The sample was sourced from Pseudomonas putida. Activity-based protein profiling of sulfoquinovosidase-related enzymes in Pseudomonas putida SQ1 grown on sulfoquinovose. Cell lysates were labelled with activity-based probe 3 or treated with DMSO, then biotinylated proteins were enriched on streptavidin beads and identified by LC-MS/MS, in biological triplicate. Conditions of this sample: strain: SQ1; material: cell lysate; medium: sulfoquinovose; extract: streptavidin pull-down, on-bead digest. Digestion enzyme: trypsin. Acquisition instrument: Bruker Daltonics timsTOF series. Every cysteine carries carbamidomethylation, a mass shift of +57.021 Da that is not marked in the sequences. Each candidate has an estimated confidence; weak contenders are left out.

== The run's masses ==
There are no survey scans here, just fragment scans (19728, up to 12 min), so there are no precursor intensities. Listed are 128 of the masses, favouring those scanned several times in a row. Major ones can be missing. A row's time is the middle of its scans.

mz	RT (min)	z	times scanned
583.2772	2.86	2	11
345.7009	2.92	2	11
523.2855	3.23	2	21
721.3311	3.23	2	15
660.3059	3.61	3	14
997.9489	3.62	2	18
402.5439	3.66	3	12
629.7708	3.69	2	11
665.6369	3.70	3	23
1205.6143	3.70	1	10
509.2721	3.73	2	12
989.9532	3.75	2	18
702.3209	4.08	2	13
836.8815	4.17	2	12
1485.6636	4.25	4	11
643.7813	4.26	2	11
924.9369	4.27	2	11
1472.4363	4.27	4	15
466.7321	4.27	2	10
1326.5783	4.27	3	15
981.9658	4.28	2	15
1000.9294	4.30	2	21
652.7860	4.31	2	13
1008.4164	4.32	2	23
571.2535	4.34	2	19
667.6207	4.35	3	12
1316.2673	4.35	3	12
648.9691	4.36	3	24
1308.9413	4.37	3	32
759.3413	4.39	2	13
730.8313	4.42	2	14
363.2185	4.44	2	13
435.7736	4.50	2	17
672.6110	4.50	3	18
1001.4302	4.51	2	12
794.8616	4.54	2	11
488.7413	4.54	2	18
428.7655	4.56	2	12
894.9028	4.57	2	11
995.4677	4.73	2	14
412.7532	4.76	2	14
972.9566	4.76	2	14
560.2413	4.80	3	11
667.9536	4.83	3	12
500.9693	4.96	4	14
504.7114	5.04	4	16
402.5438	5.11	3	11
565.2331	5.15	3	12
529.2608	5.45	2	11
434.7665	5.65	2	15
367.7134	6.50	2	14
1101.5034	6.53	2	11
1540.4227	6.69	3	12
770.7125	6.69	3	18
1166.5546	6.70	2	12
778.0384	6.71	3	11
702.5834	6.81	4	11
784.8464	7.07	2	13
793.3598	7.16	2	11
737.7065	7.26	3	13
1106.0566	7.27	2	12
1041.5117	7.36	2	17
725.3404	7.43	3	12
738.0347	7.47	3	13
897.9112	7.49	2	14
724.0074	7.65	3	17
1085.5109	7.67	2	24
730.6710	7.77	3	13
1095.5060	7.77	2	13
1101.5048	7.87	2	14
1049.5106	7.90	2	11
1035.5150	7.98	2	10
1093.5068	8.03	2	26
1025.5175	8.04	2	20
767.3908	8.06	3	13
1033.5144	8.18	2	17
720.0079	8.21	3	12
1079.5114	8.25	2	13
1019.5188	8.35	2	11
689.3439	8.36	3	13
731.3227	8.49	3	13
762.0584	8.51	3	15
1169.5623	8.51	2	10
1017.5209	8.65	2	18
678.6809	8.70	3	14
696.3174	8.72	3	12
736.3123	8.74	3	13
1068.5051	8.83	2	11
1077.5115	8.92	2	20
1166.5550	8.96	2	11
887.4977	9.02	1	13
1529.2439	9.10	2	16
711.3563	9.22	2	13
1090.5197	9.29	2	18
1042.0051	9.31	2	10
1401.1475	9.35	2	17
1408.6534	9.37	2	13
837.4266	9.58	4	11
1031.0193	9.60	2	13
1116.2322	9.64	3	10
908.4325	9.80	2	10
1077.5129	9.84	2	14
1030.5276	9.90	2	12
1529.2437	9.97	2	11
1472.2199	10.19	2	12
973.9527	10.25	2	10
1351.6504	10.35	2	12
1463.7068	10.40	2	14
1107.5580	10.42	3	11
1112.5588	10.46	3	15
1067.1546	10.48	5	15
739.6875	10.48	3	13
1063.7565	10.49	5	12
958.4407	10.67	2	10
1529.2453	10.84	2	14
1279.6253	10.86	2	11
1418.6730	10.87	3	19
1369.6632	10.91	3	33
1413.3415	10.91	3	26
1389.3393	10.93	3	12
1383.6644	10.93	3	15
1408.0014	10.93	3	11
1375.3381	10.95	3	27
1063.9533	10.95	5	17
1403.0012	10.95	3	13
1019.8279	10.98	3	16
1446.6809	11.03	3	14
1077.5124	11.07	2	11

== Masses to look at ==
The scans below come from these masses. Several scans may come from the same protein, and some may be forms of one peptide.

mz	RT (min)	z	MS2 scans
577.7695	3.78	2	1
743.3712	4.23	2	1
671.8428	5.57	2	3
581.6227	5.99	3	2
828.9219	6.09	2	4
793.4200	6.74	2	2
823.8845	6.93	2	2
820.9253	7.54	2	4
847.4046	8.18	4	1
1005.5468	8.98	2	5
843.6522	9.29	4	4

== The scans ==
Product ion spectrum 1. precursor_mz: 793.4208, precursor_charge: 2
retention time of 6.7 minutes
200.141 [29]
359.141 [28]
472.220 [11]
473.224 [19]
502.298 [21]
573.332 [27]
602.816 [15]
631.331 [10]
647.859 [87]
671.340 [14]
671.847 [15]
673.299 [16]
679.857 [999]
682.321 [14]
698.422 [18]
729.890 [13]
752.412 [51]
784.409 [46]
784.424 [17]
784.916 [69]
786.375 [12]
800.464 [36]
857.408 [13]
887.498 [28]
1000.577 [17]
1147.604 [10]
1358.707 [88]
Annotation: 502.298: y4 | 573.332: y5 | 800.464: y7 | 887.498: y8 | 1000.577: y9 | 1147.604: y10 | 602.816: y11++ | 631.331: y12++ | 1358.707: y13 | 679.857: y13++ | 786.375: b8 | 647.859: y13-CH4SO++ | 671.340: y13-NH3++ | 682.321: b7-NH3 | 200.141: a2 | 784.424: precursor-H2O++ | 784.916: precursor-NH3++ | 472.220: int. PGGM(ox)I | 671.847: y13-NH3++ iso1
Candidate: QVPGGM(ox)ISNLANQLK
Match probability: 0.99

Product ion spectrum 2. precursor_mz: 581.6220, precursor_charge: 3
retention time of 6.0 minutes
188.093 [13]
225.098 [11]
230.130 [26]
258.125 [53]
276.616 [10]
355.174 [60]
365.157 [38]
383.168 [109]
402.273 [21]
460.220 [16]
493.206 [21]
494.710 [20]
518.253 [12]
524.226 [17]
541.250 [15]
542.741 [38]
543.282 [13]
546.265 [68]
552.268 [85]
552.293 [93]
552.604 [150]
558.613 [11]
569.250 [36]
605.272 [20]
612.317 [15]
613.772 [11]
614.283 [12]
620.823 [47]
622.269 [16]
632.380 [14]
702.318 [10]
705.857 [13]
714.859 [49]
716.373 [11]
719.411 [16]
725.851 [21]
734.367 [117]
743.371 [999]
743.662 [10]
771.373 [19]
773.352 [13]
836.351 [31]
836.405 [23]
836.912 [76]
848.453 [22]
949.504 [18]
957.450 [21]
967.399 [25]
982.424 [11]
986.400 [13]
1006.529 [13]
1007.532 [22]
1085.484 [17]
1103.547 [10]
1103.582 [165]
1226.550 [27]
Annotation: 402.273: y4 | 632.380: y6 | 719.411: y7 | 848.453: y8 | 949.504: y9 | 1006.529: y10 | 1103.582: y11 | 552.293: y11++ | 620.823: y12++ | 714.859: y14++ | 743.371: y15++ | 836.405: y16++ | 258.125: b2 | 543.282: y11-H2O++ | 612.317: y12-NH3++ | 705.857: y14-H2O++ | 734.367: y15-H2O++ | 622.269: b6-H2O | 230.130: a2 | 225.098: int. SH | 383.168: int. GTSH
Candidate: AWGTSHPGTESMVAALK
Match probability: 0.99

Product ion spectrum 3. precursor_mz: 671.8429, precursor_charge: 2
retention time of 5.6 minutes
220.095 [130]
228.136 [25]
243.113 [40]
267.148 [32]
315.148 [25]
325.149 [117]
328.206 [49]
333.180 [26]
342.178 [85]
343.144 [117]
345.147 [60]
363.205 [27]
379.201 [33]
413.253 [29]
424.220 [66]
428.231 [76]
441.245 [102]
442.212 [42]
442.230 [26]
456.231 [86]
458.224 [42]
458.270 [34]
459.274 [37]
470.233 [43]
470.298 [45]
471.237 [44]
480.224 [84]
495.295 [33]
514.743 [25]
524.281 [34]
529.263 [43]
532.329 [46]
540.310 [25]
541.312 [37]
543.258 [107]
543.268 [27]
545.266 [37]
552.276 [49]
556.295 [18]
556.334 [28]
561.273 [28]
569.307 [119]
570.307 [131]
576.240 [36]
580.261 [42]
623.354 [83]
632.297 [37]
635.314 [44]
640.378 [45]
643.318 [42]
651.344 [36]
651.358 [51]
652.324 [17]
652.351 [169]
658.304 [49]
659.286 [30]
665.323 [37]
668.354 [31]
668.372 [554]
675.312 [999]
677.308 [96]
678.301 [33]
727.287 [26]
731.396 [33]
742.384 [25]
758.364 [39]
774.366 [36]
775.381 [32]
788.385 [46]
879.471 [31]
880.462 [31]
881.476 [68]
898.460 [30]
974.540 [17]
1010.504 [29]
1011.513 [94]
Annotation: 220.095: y2 | 333.180: y3 | 675.312: y7 | 228.136: b2 | 441.245: b4 | 569.307: b5 | 668.372: b6 | 879.471: b9 | 1010.504: b10 | 424.220: b4-NH3 | 552.276: b5-NH3 | 651.344: b6-NH3 | 413.253: a4 | 541.312: a5 | 640.378: a6 | 342.178: int. QVN | 343.144: int. PGGM | 456.231: int. PGGMI | 543.258: int. PGGMIS
Candidate: VQVNQVPGGMISN
Match probability: 0.99

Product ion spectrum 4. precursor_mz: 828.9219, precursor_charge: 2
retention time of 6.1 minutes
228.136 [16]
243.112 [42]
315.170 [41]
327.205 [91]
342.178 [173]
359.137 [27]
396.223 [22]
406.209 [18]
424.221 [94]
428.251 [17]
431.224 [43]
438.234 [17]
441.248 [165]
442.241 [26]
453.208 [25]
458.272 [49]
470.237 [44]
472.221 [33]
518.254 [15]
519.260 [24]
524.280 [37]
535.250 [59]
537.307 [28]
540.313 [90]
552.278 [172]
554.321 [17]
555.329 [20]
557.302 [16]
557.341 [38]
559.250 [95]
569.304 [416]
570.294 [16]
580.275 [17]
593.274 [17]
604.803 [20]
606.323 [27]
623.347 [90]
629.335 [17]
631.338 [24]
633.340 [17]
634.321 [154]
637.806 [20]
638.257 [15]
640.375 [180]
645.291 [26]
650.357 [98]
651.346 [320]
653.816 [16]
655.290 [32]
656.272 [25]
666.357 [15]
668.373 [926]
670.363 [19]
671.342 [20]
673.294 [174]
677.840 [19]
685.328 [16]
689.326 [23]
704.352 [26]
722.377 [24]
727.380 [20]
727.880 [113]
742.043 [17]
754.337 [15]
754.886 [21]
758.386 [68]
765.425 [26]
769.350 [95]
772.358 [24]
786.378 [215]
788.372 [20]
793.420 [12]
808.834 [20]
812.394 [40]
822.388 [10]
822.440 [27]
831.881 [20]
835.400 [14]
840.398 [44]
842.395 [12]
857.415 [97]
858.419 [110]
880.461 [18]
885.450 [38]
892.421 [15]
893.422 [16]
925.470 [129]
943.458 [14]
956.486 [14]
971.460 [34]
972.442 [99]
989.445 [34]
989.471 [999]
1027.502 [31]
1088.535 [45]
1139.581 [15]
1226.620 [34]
Compared with scan 3, the neutral mass is about 314.16 Da heavier. Recurring here: scan 3's b2, b4, b5 and b6. Moved by the same mass: scan 3's y7 to 989.471 (y10 here).
Annotation: 431.224: y4 | 518.254: y5 | 631.338: y6 | 835.400: y8 | 892.421: y9 | 989.471: y10 | 1088.535: y11 | 228.136: b2 | 327.205: b3 | 441.248: b4 | 569.304: b5 | 668.373: b6 | 765.425: b7 | 822.440: b8 | 1139.581: b11 | 1226.620: b12 | 925.470: y10-CH4SO | 971.460: y10-H2O | 972.442: y10-NH3 | 424.221: b4-NH3 | 552.278: b5-NH3 | 650.357: b6-H2O | 651.346: b6-NH3 | 640.375: a6 | 342.178: int. QVN | 359.137: int. PGGM(ox) | 428.251: int. ISNL | 470.237: int. QVNQ | 472.221: int. PGGM(ox)I | 559.250: int. PGGM(ox)IS | 893.422: y9 iso1
Candidate: VQVNQVPGGM(ox)ISNLAN
Match probability: 0.99

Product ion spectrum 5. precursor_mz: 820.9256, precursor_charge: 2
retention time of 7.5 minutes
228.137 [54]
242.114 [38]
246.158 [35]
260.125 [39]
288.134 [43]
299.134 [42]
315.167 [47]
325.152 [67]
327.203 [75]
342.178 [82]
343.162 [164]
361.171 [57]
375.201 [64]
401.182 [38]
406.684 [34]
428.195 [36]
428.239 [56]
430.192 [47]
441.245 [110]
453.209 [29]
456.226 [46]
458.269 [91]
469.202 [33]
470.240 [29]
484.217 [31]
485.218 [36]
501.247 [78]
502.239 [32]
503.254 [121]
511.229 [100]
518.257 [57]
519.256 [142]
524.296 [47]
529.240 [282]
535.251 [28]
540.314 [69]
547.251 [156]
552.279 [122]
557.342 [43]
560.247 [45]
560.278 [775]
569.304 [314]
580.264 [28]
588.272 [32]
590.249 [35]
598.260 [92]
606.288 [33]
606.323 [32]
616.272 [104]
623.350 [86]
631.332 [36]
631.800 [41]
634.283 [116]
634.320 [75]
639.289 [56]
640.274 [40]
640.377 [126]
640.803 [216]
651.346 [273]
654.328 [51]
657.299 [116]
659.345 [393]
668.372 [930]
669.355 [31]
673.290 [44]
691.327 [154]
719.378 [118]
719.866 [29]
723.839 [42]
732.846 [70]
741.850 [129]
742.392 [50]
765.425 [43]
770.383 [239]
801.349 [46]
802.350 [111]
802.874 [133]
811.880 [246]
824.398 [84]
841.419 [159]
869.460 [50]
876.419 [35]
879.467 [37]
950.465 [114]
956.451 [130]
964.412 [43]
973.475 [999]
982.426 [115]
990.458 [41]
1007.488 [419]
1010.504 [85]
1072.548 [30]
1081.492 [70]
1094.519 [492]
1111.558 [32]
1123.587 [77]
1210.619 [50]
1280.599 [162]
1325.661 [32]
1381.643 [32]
Compared with scan 4, the neutral mass is about 15.99 Da lighter. The peaks in common include scan 4's b2, b3, b4, b5, b6, b7, y5 and y6. Shifted by that mass: that scan's b11 to 1123.587, b12 to 1210.619, y9 to 876.419, y10 to 973.475, y11 to 1072.548.
Annotation: 518.257: y5 | 631.332: y6 | 876.419: y9 | 973.475: y10 | 1072.548: y11 | 228.137: b2 | 327.203: b3 | 441.245: b4 | 569.304: b5 | 668.372: b6 | 765.425: b7 | 879.467: b9 | 1010.504: b10 | 1123.587: b11 | 1210.619: b12 | 956.451: y10-NH3 | 552.279: b5-NH3 | 651.346: b6-NH3 | 640.377: a6 | 315.167: int. ISN | 342.178: int. QVN | 456.226: int. PGGMI
Candidate: VQVNQVPGGMISNLAN
Match probability: 0.99

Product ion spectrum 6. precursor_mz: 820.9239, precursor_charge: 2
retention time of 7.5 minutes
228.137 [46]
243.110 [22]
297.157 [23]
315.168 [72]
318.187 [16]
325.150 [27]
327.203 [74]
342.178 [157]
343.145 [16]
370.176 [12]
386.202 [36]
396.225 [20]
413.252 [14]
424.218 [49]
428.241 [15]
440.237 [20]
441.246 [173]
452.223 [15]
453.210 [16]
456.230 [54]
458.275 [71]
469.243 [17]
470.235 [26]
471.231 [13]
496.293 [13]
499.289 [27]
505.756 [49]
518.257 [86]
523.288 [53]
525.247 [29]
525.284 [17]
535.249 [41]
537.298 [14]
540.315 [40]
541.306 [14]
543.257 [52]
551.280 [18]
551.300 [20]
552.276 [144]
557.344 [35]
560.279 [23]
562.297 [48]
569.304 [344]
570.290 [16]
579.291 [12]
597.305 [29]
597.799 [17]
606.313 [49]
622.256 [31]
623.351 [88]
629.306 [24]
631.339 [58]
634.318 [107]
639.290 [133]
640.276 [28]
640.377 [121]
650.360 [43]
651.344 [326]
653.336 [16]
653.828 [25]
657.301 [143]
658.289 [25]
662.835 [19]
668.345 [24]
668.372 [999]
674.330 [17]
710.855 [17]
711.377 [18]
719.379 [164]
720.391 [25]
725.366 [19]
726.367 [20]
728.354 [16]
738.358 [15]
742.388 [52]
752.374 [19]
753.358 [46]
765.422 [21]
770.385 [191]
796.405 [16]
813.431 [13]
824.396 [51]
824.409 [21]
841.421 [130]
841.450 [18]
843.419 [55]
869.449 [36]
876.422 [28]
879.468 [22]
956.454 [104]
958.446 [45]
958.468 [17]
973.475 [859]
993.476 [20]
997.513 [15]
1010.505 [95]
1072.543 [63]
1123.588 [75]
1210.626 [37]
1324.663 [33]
Same precursor as scan 5 and at about the same time. Shared peaks include that scan's b10, b11, b12, y5, y6, y9, y10 and y11.
Annotation: 518.257: y5 | 631.339: y6 | 876.422: y9 | 973.475: y10 | 1072.543: y11 | 228.137: b2 | 327.203: b3 | 441.246: b4 | 569.304: b5 | 668.372: b6 | 765.422: b7 | 879.468: b9 | 1010.505: b10 | 1123.588: b11 | 1210.626: b12 | 1324.663: b13 | 956.454: y10-NH3 | 424.218: b4-NH3 | 552.276: b5-NH3 | 650.360: b6-H2O | 651.344: b6-NH3 | 993.476: b10-NH3 | 413.252: a4 | 541.306: a5 | 640.377: a6 | 243.110: int. NQ | 297.157: int. ISN-H2O | 315.168: int. ISN | 342.178: int. QVN | 343.145: int. PGGM | 386.202: int. SNLA | 456.230: int. PGGMI | 470.235: int. QVNQ | 543.257: int. PGGMIS
Candidate: VQVNQVPGGMISNLAN
Match probability: 0.99

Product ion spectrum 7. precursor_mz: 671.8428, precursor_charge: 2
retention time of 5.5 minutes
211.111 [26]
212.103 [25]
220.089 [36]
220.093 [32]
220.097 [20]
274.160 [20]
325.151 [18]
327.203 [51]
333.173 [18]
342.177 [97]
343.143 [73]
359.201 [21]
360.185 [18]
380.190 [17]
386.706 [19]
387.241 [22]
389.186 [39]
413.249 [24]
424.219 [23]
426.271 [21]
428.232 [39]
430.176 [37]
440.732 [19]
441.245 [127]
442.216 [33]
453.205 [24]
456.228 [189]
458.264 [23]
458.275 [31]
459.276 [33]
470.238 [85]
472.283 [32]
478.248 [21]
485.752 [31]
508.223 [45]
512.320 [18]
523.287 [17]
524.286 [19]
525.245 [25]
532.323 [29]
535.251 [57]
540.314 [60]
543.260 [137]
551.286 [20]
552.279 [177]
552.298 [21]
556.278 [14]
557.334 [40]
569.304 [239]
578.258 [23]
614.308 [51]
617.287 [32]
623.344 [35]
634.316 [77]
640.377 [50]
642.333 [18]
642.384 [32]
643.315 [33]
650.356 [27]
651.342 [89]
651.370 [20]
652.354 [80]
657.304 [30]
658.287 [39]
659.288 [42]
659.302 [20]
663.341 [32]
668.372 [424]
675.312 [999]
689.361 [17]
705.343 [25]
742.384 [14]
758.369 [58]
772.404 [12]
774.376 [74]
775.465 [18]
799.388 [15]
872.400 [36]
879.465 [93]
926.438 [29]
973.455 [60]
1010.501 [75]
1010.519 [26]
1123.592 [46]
Same precursor as scan 3 and at about the same time. The peaks in common include scan 3's b4, b5, b6, b9, b10, y2, y3 and y7.
Annotation: 220.093: y2 | 333.173: y3 | 578.258: y6 | 675.312: y7 | 774.376: y8 | 327.203: b3 | 441.245: b4 | 569.304: b5 | 668.372: b6 | 879.465: b9 | 1010.501: b10 | 1123.592: b11 | 657.304: y7-H2O | 658.287: y7-NH3 | 211.111: b2-NH3 | 424.219: b4-NH3 | 551.286: b5-H2O | 552.279: b5-NH3 | 650.356: b6-H2O | 651.342: b6-NH3 | 413.249: a4 | 640.377: a6 | 212.103: int. PGG | 342.177: int. QVN | 343.143: int. PGGM | 389.186: int. GMIS | 456.228: int. PGGMI | 470.238: int. QVNQ | 543.260: int. PGGMIS
Candidate: VQVNQVPGGMISN
Match probability: 0.99

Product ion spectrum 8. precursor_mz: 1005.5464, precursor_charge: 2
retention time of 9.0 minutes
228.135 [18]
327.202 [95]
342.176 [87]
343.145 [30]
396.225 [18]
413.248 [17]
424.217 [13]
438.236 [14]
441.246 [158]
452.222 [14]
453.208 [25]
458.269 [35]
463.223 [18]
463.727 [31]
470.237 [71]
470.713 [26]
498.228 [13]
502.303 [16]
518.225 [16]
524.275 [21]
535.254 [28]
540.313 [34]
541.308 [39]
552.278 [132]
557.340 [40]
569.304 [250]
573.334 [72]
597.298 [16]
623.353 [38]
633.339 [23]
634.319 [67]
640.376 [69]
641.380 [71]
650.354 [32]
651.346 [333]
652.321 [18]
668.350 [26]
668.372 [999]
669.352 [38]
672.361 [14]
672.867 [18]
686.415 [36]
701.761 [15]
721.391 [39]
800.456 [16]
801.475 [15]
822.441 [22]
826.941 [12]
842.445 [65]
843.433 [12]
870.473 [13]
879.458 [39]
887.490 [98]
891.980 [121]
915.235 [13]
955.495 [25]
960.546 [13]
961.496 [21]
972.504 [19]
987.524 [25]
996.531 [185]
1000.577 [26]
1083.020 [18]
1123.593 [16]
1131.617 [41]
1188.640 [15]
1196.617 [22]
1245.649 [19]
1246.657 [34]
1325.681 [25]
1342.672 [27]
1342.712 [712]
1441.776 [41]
Relative to scan 5, the neutral mass is about 369.24 Da heavier. Shared peaks include scan 5's b2, b3, b4, b5, b6, b9 and b11. Shifted by that mass: that scan's y5 to 887.490 (y8 here), y6 to 1000.577 (y9 here), y9 to 1245.649 (y12 here), y10 to 1342.712 (y13 here), y11 to 1441.776 (y14 here).
Annotation: 502.303: y4 | 573.334: y5 | 686.415: y6 | 800.456: y7 | 887.490: y8 | 1000.577: y9 | 1131.617: y10 | 1188.640: y11 | 1245.649: y12 | 1342.712: y13 | 1441.776: y14 | 721.391: y14++ | 842.445: y16++ | 891.980: y17++ | 228.135: b2 | 327.202: b3 | 441.246: b4 | 569.304: b5 | 668.372: b6 | 822.441: b8 | 879.458: b9 | 1123.593: b11 | 870.473: y8-NH3 | 1325.681: y13-NH3 | 424.217: b4-NH3 | 552.278: b5-NH3 | 650.354: b6-H2O | 651.346: b6-NH3 | 413.248: a4 | 541.308: a5 | 640.376: a6 | 996.531: precursor-H2O++ | 342.176: int. QVN | 343.145: int. PGGM | 470.237: int. QVNQ
Candidate: VQVNQVPGGMISNLANQLK
Match probability: 0.99

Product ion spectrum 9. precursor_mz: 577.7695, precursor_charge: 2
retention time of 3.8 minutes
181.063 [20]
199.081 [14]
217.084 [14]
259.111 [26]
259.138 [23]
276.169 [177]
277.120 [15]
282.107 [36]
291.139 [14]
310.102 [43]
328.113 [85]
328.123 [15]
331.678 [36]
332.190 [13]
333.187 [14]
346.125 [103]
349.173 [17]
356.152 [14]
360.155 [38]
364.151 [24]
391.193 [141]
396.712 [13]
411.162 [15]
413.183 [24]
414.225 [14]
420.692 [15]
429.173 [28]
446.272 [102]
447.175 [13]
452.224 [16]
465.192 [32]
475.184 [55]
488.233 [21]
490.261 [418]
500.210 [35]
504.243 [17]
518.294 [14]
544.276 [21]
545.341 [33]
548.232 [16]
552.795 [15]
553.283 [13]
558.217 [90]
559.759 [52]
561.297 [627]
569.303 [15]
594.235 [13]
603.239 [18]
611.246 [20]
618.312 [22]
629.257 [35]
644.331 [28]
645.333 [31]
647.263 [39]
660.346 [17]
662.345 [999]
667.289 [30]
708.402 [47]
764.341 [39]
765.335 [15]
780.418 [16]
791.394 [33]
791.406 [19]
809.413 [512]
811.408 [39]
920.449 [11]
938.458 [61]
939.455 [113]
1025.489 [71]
Annotation: 276.169: y2 | 391.193: y3 | 490.261: y4 | 561.297: y5 | 662.345: y6 | 331.678: y6++ | 809.413: y7 | 938.458: y8 | 1025.489: y9 | 217.084: b2 | 346.125: b3 | 594.235: b5 | 764.341: b7 | 259.138: y2-NH3 | 544.276: y5-NH3 | 644.331: y6-H2O | 791.406: y7-H2O | 920.449: y8-H2O | 504.243: y9-H2O++ | 328.113: b3-H2O | 475.184: b4-H2O | 647.263: b6-H2O | 277.120: int. EF | 364.151: int. SEF
Candidate: ESEFTAVDTR
Match probability: 0.99

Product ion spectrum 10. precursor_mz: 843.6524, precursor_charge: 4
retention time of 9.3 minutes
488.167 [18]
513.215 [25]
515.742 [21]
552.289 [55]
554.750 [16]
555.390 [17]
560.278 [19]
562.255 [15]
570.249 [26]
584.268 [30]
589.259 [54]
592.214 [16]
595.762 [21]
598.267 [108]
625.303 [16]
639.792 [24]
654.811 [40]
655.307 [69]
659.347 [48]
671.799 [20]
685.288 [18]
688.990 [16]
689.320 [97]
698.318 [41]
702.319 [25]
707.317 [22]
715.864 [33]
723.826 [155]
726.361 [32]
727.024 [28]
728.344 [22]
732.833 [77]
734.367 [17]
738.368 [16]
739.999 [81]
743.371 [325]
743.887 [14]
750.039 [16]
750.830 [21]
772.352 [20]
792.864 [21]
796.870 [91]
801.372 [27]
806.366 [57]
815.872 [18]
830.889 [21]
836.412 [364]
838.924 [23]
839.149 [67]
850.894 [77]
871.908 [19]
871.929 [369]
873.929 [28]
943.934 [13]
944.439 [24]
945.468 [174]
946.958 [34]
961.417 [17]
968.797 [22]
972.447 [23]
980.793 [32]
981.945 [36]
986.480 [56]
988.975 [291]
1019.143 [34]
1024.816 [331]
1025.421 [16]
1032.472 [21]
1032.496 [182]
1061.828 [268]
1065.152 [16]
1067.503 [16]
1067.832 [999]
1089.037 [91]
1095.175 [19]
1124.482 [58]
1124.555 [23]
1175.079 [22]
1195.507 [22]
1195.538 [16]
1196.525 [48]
Compared with scan 2, this peptide measures about 1628.74 Da heavier. The peaks in common include that scan's y11++, y15++ and y16++.
Annotation: 552.289: y11++ | 743.371: y15++ | 836.412: y16++ | 871.929: y17++ | 945.468: y18++ | 988.975: y19++ | 1032.496: y20++ | 1089.037: y21++ | 726.361: y21+++ | 1124.555: y22++ | 750.039: y22+++ | 1175.079: y23++ | 986.480: y29+++ | 1024.816: y30+++ | 1067.832: y31+++ | 1124.482: b11 | 1195.507: b12 | 598.267: b12++ | 654.811: b13++ | 698.318: b14++ | 850.894: b17++ | 943.934: b18++ | 972.447: b19++ | 734.367: y15-H2O++ | 589.259: b12-H2O++ | 689.320: b14-H2O++ | 732.833: b15-H2O++ | 806.366: b16-H2O++ | 839.149: precursor-H2O++++ | 944.439: b18++ iso1
Candidate: AVEN(deam)GADHIDTAISSFAWGTSHPGTESMVAALK
Match probability: 0.75

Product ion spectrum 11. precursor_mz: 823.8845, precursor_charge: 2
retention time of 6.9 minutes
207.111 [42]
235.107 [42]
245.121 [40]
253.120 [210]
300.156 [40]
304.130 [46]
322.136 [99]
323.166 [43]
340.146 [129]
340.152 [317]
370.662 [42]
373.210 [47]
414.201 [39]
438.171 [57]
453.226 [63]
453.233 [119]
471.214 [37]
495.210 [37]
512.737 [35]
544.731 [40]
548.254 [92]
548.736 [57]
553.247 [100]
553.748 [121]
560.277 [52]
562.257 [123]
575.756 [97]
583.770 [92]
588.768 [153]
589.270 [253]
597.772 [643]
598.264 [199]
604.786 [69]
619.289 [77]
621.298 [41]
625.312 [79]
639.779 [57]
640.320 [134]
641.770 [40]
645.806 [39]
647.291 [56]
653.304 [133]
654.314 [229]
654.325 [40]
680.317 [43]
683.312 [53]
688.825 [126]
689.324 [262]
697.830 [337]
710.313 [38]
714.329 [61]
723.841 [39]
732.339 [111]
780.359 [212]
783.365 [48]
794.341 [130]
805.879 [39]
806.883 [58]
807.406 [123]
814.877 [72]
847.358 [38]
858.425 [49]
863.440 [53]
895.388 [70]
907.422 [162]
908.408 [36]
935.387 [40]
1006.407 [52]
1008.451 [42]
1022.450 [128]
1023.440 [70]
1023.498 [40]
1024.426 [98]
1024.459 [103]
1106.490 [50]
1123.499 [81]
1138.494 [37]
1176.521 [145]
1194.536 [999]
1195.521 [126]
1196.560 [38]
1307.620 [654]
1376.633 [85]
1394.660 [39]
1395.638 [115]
Annotation: 253.120: y2 | 340.152: y3 | 453.233: y4 | 625.312: y6 | 300.156: b3 | 414.201: b4 | 471.214: b5 | 794.341: b8 | 907.422: b9 | 1022.450: b10 | 1123.499: b11 | 562.257: b11++ | 1194.536: b12 | 597.772: b12++ | 1307.620: b13 | 654.314: b13++ | 1394.660: b14 | 697.830: b14++ | 235.107: y2-H2O | 322.136: y3-H2O | 553.247: b11-H2O++ | 1176.521: b12-H2O | 588.768: b12-H2O++ | 645.806: b13-NH3++ | 1376.633: b14-H2O | 688.825: b14-H2O++ | 689.324: b14-NH3++ | 732.339: b15-H2O++ | 814.877: precursor-H2O++ | 373.210: int. TAIS | 553.748: b11-H2O++ iso1
Candidate: AVENGADHIDTAISSF
Match probability: 0.99

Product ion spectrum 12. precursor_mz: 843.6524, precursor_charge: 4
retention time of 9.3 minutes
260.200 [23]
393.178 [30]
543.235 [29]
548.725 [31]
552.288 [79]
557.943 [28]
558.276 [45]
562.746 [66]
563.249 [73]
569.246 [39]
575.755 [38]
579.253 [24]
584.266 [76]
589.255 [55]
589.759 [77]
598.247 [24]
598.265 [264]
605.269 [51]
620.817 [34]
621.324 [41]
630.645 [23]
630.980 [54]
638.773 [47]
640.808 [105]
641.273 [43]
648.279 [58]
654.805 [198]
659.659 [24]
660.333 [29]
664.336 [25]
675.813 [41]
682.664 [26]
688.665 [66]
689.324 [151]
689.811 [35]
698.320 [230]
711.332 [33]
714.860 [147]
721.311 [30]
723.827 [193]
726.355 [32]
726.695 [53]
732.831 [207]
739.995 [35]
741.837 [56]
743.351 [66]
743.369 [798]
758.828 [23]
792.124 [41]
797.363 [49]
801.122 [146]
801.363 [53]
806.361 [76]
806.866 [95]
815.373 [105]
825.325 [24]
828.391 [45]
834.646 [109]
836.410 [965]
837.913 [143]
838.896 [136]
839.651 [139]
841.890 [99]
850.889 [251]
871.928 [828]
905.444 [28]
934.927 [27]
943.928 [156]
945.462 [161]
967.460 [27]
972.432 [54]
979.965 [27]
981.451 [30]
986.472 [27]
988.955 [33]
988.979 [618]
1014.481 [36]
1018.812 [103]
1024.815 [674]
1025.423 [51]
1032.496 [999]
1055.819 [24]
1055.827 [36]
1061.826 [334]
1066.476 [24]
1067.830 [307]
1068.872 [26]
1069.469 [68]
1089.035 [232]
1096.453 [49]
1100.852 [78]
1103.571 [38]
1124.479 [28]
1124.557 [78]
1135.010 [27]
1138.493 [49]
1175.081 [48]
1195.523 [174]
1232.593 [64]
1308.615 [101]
Against scan 2, the neutral mass is about 1628.74 Da heavier. Shared peaks include scan 2's y11, y11++, y12++, y14++, y15++ and y16++.
Annotation: 1103.571: y11 | 552.288: y11++ | 620.817: y12++ | 664.336: y13++ | 714.860: y14++ | 743.369: y15++ | 836.410: y16++ | 557.943: y16+++ | 871.928: y17++ | 945.462: y18++ | 630.645: y18+++ | 988.979: y19++ | 659.659: y19+++ | 1032.496: y20++ | 688.665: y20+++ | 1089.035: y21++ | 726.355: y21+++ | 1124.557: y22++ | 1175.081: y23++ | 1232.593: y24++ | 905.444: y26+++ | 967.460: y28+++ | 986.472: y29+++ | 1024.815: y30+++ | 1067.830: y31+++ | 801.122: y31++++ | 1100.852: y32+++ | 543.235: b6 | 1124.479: b11 | 562.746: b11++ | 1195.523: b12 | 598.265: b12++ | 1308.615: b13 | 654.805: b13++ | 698.320: b14++ | 741.837: b15++ | 815.373: b16++ | 850.889: b17++ | 943.928: b18++ | 972.432: b19++ | 1066.476: b21++ | 1135.010: b22++ | 979.965: y19-H2O++ | 589.255: b12-H2O++ | 689.811: b14-NH3++ | 732.831: b15-H2O++ | 806.361: b16-H2O++ | 806.866: b16-NH3++ | 841.890: b17-H2O++ | 934.927: b18-H2O++ | 393.178: int. SSFA | 558.276: y16+++ iso1 | 563.249: b11++ iso1 | 589.759: b12-H2O++ iso1 | 726.695: y21+++ iso1
Candidate: AVEN(deam)GADHIDTAISSFAWGTSHPGTESMVAALK
Match probability: 0.90

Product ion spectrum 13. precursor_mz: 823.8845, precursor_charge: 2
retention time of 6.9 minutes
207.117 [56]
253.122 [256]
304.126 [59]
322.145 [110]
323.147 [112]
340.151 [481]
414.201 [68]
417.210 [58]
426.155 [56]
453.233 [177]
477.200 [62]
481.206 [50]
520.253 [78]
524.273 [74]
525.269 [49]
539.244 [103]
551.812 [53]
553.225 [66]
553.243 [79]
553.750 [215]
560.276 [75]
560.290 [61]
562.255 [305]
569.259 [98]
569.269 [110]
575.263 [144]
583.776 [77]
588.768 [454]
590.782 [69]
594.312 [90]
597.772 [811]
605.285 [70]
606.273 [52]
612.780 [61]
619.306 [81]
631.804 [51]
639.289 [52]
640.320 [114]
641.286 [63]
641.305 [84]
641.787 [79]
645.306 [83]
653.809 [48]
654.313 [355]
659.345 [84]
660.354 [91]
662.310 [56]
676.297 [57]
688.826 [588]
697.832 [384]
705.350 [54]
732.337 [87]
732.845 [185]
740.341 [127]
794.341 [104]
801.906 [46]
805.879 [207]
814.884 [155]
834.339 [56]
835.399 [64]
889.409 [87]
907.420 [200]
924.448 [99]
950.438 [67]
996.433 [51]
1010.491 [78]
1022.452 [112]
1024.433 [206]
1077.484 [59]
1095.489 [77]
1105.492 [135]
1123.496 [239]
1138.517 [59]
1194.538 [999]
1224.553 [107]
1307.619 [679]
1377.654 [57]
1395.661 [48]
The same precursor as scan 11 and at about the same time. Shared peaks include that scan's b12, b12++, b13, b13++, b14++, y2, y3 and y4.
Annotation: 253.122: y2 | 340.151: y3 | 453.233: y4 | 524.273: y5 | 740.341: y7 | 414.201: b4 | 794.341: b8 | 907.420: b9 | 1022.452: b10 | 1123.496: b11 | 562.255: b11++ | 1194.538: b12 | 597.772: b12++ | 1307.619: b13 | 654.313: b13++ | 697.832: b14++ | 322.145: y3-H2O | 889.409: b9-H2O | 1105.492: b11-H2O | 553.243: b11-H2O++ | 553.750: b11-NH3++ | 588.768: b12-H2O++ | 645.306: b13-H2O++ | 688.826: b14-H2O++ | 732.337: b15-H2O++ | 732.845: b15-NH3++ | 814.884: precursor-H2O++ | 481.206: int. DHID
Candidate: AVENGADHIDTAISSF
Match probability: 0.99

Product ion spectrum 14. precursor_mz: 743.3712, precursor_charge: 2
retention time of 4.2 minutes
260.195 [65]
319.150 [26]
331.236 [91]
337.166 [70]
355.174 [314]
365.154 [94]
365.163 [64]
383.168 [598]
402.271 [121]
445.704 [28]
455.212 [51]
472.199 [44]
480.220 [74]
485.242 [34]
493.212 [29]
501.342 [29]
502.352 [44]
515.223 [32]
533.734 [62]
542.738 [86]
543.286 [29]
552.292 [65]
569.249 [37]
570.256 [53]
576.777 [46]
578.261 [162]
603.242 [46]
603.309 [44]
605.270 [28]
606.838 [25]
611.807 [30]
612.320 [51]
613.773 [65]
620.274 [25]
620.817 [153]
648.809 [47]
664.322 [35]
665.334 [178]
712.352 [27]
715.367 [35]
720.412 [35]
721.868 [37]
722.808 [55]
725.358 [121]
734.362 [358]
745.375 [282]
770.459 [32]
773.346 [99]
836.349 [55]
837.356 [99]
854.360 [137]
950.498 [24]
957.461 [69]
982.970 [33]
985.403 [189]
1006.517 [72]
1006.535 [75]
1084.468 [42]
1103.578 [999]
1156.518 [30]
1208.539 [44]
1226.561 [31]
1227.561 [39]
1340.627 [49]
Against scan 2, this peptide measures about 257.12 Da lighter. Shared peaks include that scan's y4, y10, y11, y11++ and y12++.
Annotation: 260.195: y2 | 331.236: y3 | 402.271: y4 | 501.342: y5 | 1006.517: y10 | 1103.578: y11 | 552.292: y11++ | 620.817: y12++ | 383.168: b4 | 480.220: b5 | 854.360: b9 | 985.403: b10 | 493.212: b10++ | 1084.468: b11 | 542.738: b11++ | 578.261: b12++ | 1226.561: b13 | 613.773: b13++ | 543.286: y11-H2O++ | 611.807: y12-H2O++ | 612.320: y12-NH3++ | 365.154: b4-H2O | 620.274: b7-H2O | 836.349: b9-H2O | 533.734: b11-H2O++ | 569.249: b12-H2O++ | 1208.539: b13-H2O | 355.174: a4 | 734.362: precursor-H2O++ | 603.242: int. PGTESM | 1227.561: b13 iso1
Candidate: GTSHPGTESMVAALK
Match probability: 0.99

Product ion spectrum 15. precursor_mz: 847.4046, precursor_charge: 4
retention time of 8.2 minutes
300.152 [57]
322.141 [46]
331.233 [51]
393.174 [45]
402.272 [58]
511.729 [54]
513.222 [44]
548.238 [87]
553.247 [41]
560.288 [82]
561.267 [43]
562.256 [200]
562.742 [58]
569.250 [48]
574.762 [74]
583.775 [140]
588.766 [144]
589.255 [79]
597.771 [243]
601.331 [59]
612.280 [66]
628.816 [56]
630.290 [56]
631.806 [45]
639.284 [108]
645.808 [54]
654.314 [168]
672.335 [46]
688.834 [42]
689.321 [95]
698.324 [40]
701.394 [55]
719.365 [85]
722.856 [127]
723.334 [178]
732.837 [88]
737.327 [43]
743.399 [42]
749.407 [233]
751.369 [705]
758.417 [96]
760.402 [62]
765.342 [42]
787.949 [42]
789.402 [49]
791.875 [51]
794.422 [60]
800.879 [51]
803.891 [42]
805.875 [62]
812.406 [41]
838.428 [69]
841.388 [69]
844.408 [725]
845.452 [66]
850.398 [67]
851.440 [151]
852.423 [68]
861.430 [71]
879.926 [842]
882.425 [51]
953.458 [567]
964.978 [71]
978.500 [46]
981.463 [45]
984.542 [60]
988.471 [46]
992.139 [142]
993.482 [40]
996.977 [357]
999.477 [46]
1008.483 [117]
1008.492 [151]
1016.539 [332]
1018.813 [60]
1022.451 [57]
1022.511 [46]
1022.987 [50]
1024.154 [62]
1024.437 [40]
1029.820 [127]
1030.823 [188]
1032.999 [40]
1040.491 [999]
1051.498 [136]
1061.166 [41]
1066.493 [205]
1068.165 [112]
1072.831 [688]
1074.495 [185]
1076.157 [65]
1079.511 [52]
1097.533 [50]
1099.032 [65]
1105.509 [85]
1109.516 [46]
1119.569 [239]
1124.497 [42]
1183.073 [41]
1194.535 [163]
Compared with scan 11, this peptide measures about 1739.83 Da heavier. The peaks in common include that scan's b3, b10, b11++, b12, b12++ and b13++.
Annotation: 331.233: y3 | 402.272: y4 | 1022.511: y10 | 1119.569: y11 | 560.288: y11++ | 628.816: y12++ | 672.335: y13++ | 722.856: y14++ | 751.369: y15++ | 844.408: y16++ | 879.926: y17++ | 953.458: y18++ | 996.977: y19++ | 1040.491: y20++ | 1183.073: y23++ | 1029.820: y30+++ | 1072.831: y31+++ | 300.152: b3 | 1022.451: b10 | 511.729: b10++ | 562.256: b11++ | 1194.535: b12 | 597.771: b12++ | 654.314: b13++ | 850.398: b17++ | 719.365: y15-CH4SO++ | 812.406: y16-CH4SO++ | 964.978: y19-CH4SO++ | 988.471: y19-NH3++ | 1008.492: y20-CH4SO++ | 553.247: b11-H2O++ | 588.766: b12-H2O++ | 589.255: b12-NH3++ | 689.321: b14-NH3++ | 732.837: b15-NH3++ | 805.875: b16-H2O++ | 841.388: b17-H2O++ | 322.141: int. SSF | 393.174: int. SSFA
Candidate: AVENGADHIDTAISSFAWGTSHPGTESM(ox)VAALK
Match probability: 0.95

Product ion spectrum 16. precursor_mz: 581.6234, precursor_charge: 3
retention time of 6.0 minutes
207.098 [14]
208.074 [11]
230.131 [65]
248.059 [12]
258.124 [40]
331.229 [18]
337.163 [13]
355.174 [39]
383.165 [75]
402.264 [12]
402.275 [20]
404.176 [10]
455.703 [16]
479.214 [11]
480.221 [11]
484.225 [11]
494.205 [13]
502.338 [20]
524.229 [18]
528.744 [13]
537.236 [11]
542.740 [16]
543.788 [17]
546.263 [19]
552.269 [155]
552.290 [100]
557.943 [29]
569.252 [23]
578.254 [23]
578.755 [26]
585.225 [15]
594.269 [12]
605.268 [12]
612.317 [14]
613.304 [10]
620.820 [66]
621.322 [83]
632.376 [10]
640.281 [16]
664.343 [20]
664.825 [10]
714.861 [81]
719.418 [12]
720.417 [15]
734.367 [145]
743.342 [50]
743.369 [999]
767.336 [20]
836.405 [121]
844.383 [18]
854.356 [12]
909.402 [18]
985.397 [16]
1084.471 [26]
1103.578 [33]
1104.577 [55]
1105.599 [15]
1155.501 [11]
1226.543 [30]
Same precursor as scan 2 and at about the same time. Recurring here: that scan's y6, y7, y11, y11++, y12++, y14++, y15++ and y16++.
Annotation: 331.229: y3 | 402.275: y4 | 632.376: y6 | 719.418: y7 | 1103.578: y11 | 552.290: y11++ | 620.820: y12++ | 664.343: y13++ | 714.861: y14++ | 743.369: y15++ | 836.405: y16++ | 557.943: y16+++ | 258.124: b2 | 640.281: b6 | 543.788: y11-NH3++ | 612.317: y12-NH3++ | 734.367: y15-H2O++ | 230.131: a2 | 383.165: int. GTSH | 621.322: y12++ iso1
Candidate: AWGTSHPGTESMVAALK
Match probability: 0.99

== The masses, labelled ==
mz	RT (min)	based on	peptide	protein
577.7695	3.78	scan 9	ESEFTAVDTR	cfiA
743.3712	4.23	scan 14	GTSHPGTESMVAALK	cfiA
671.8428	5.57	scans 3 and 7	VQVNQVPGGMISN	cfiA
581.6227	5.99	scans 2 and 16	AWGTSHPGTESMVAALK	cfiA
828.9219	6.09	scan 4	VQVNQVPGGM(ox)ISNLAN	cfiA
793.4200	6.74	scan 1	QVPGGM(ox)ISNLANQLK	cfiA
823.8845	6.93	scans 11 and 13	AVENGADHIDTAISSF	cfiA
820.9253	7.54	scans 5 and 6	VQVNQVPGGMISNLAN	cfiA
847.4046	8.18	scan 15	AVENGADHIDTAISSFAWGTSHPGTESM(ox)VAALK	cfiA
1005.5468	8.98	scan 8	VQVNQVPGGMISNLANQLK	cfiA
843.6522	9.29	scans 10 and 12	AVEN(deam)GADHIDTAISSFAWGTSHPGTESMVAALK	cfiA

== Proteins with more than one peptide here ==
- Scans 1, 2, 3, 4, 5, 6, 7, 8, 9, 11, 12, 13, 14, 15 and 16: 9 peptides of Oxaloacetate decarboxylase subunit alpha (cfiA, A0A379KF64). These scans cover residues 219-251 and 282-310 of its 602 residues. Scan 10 may belong here too.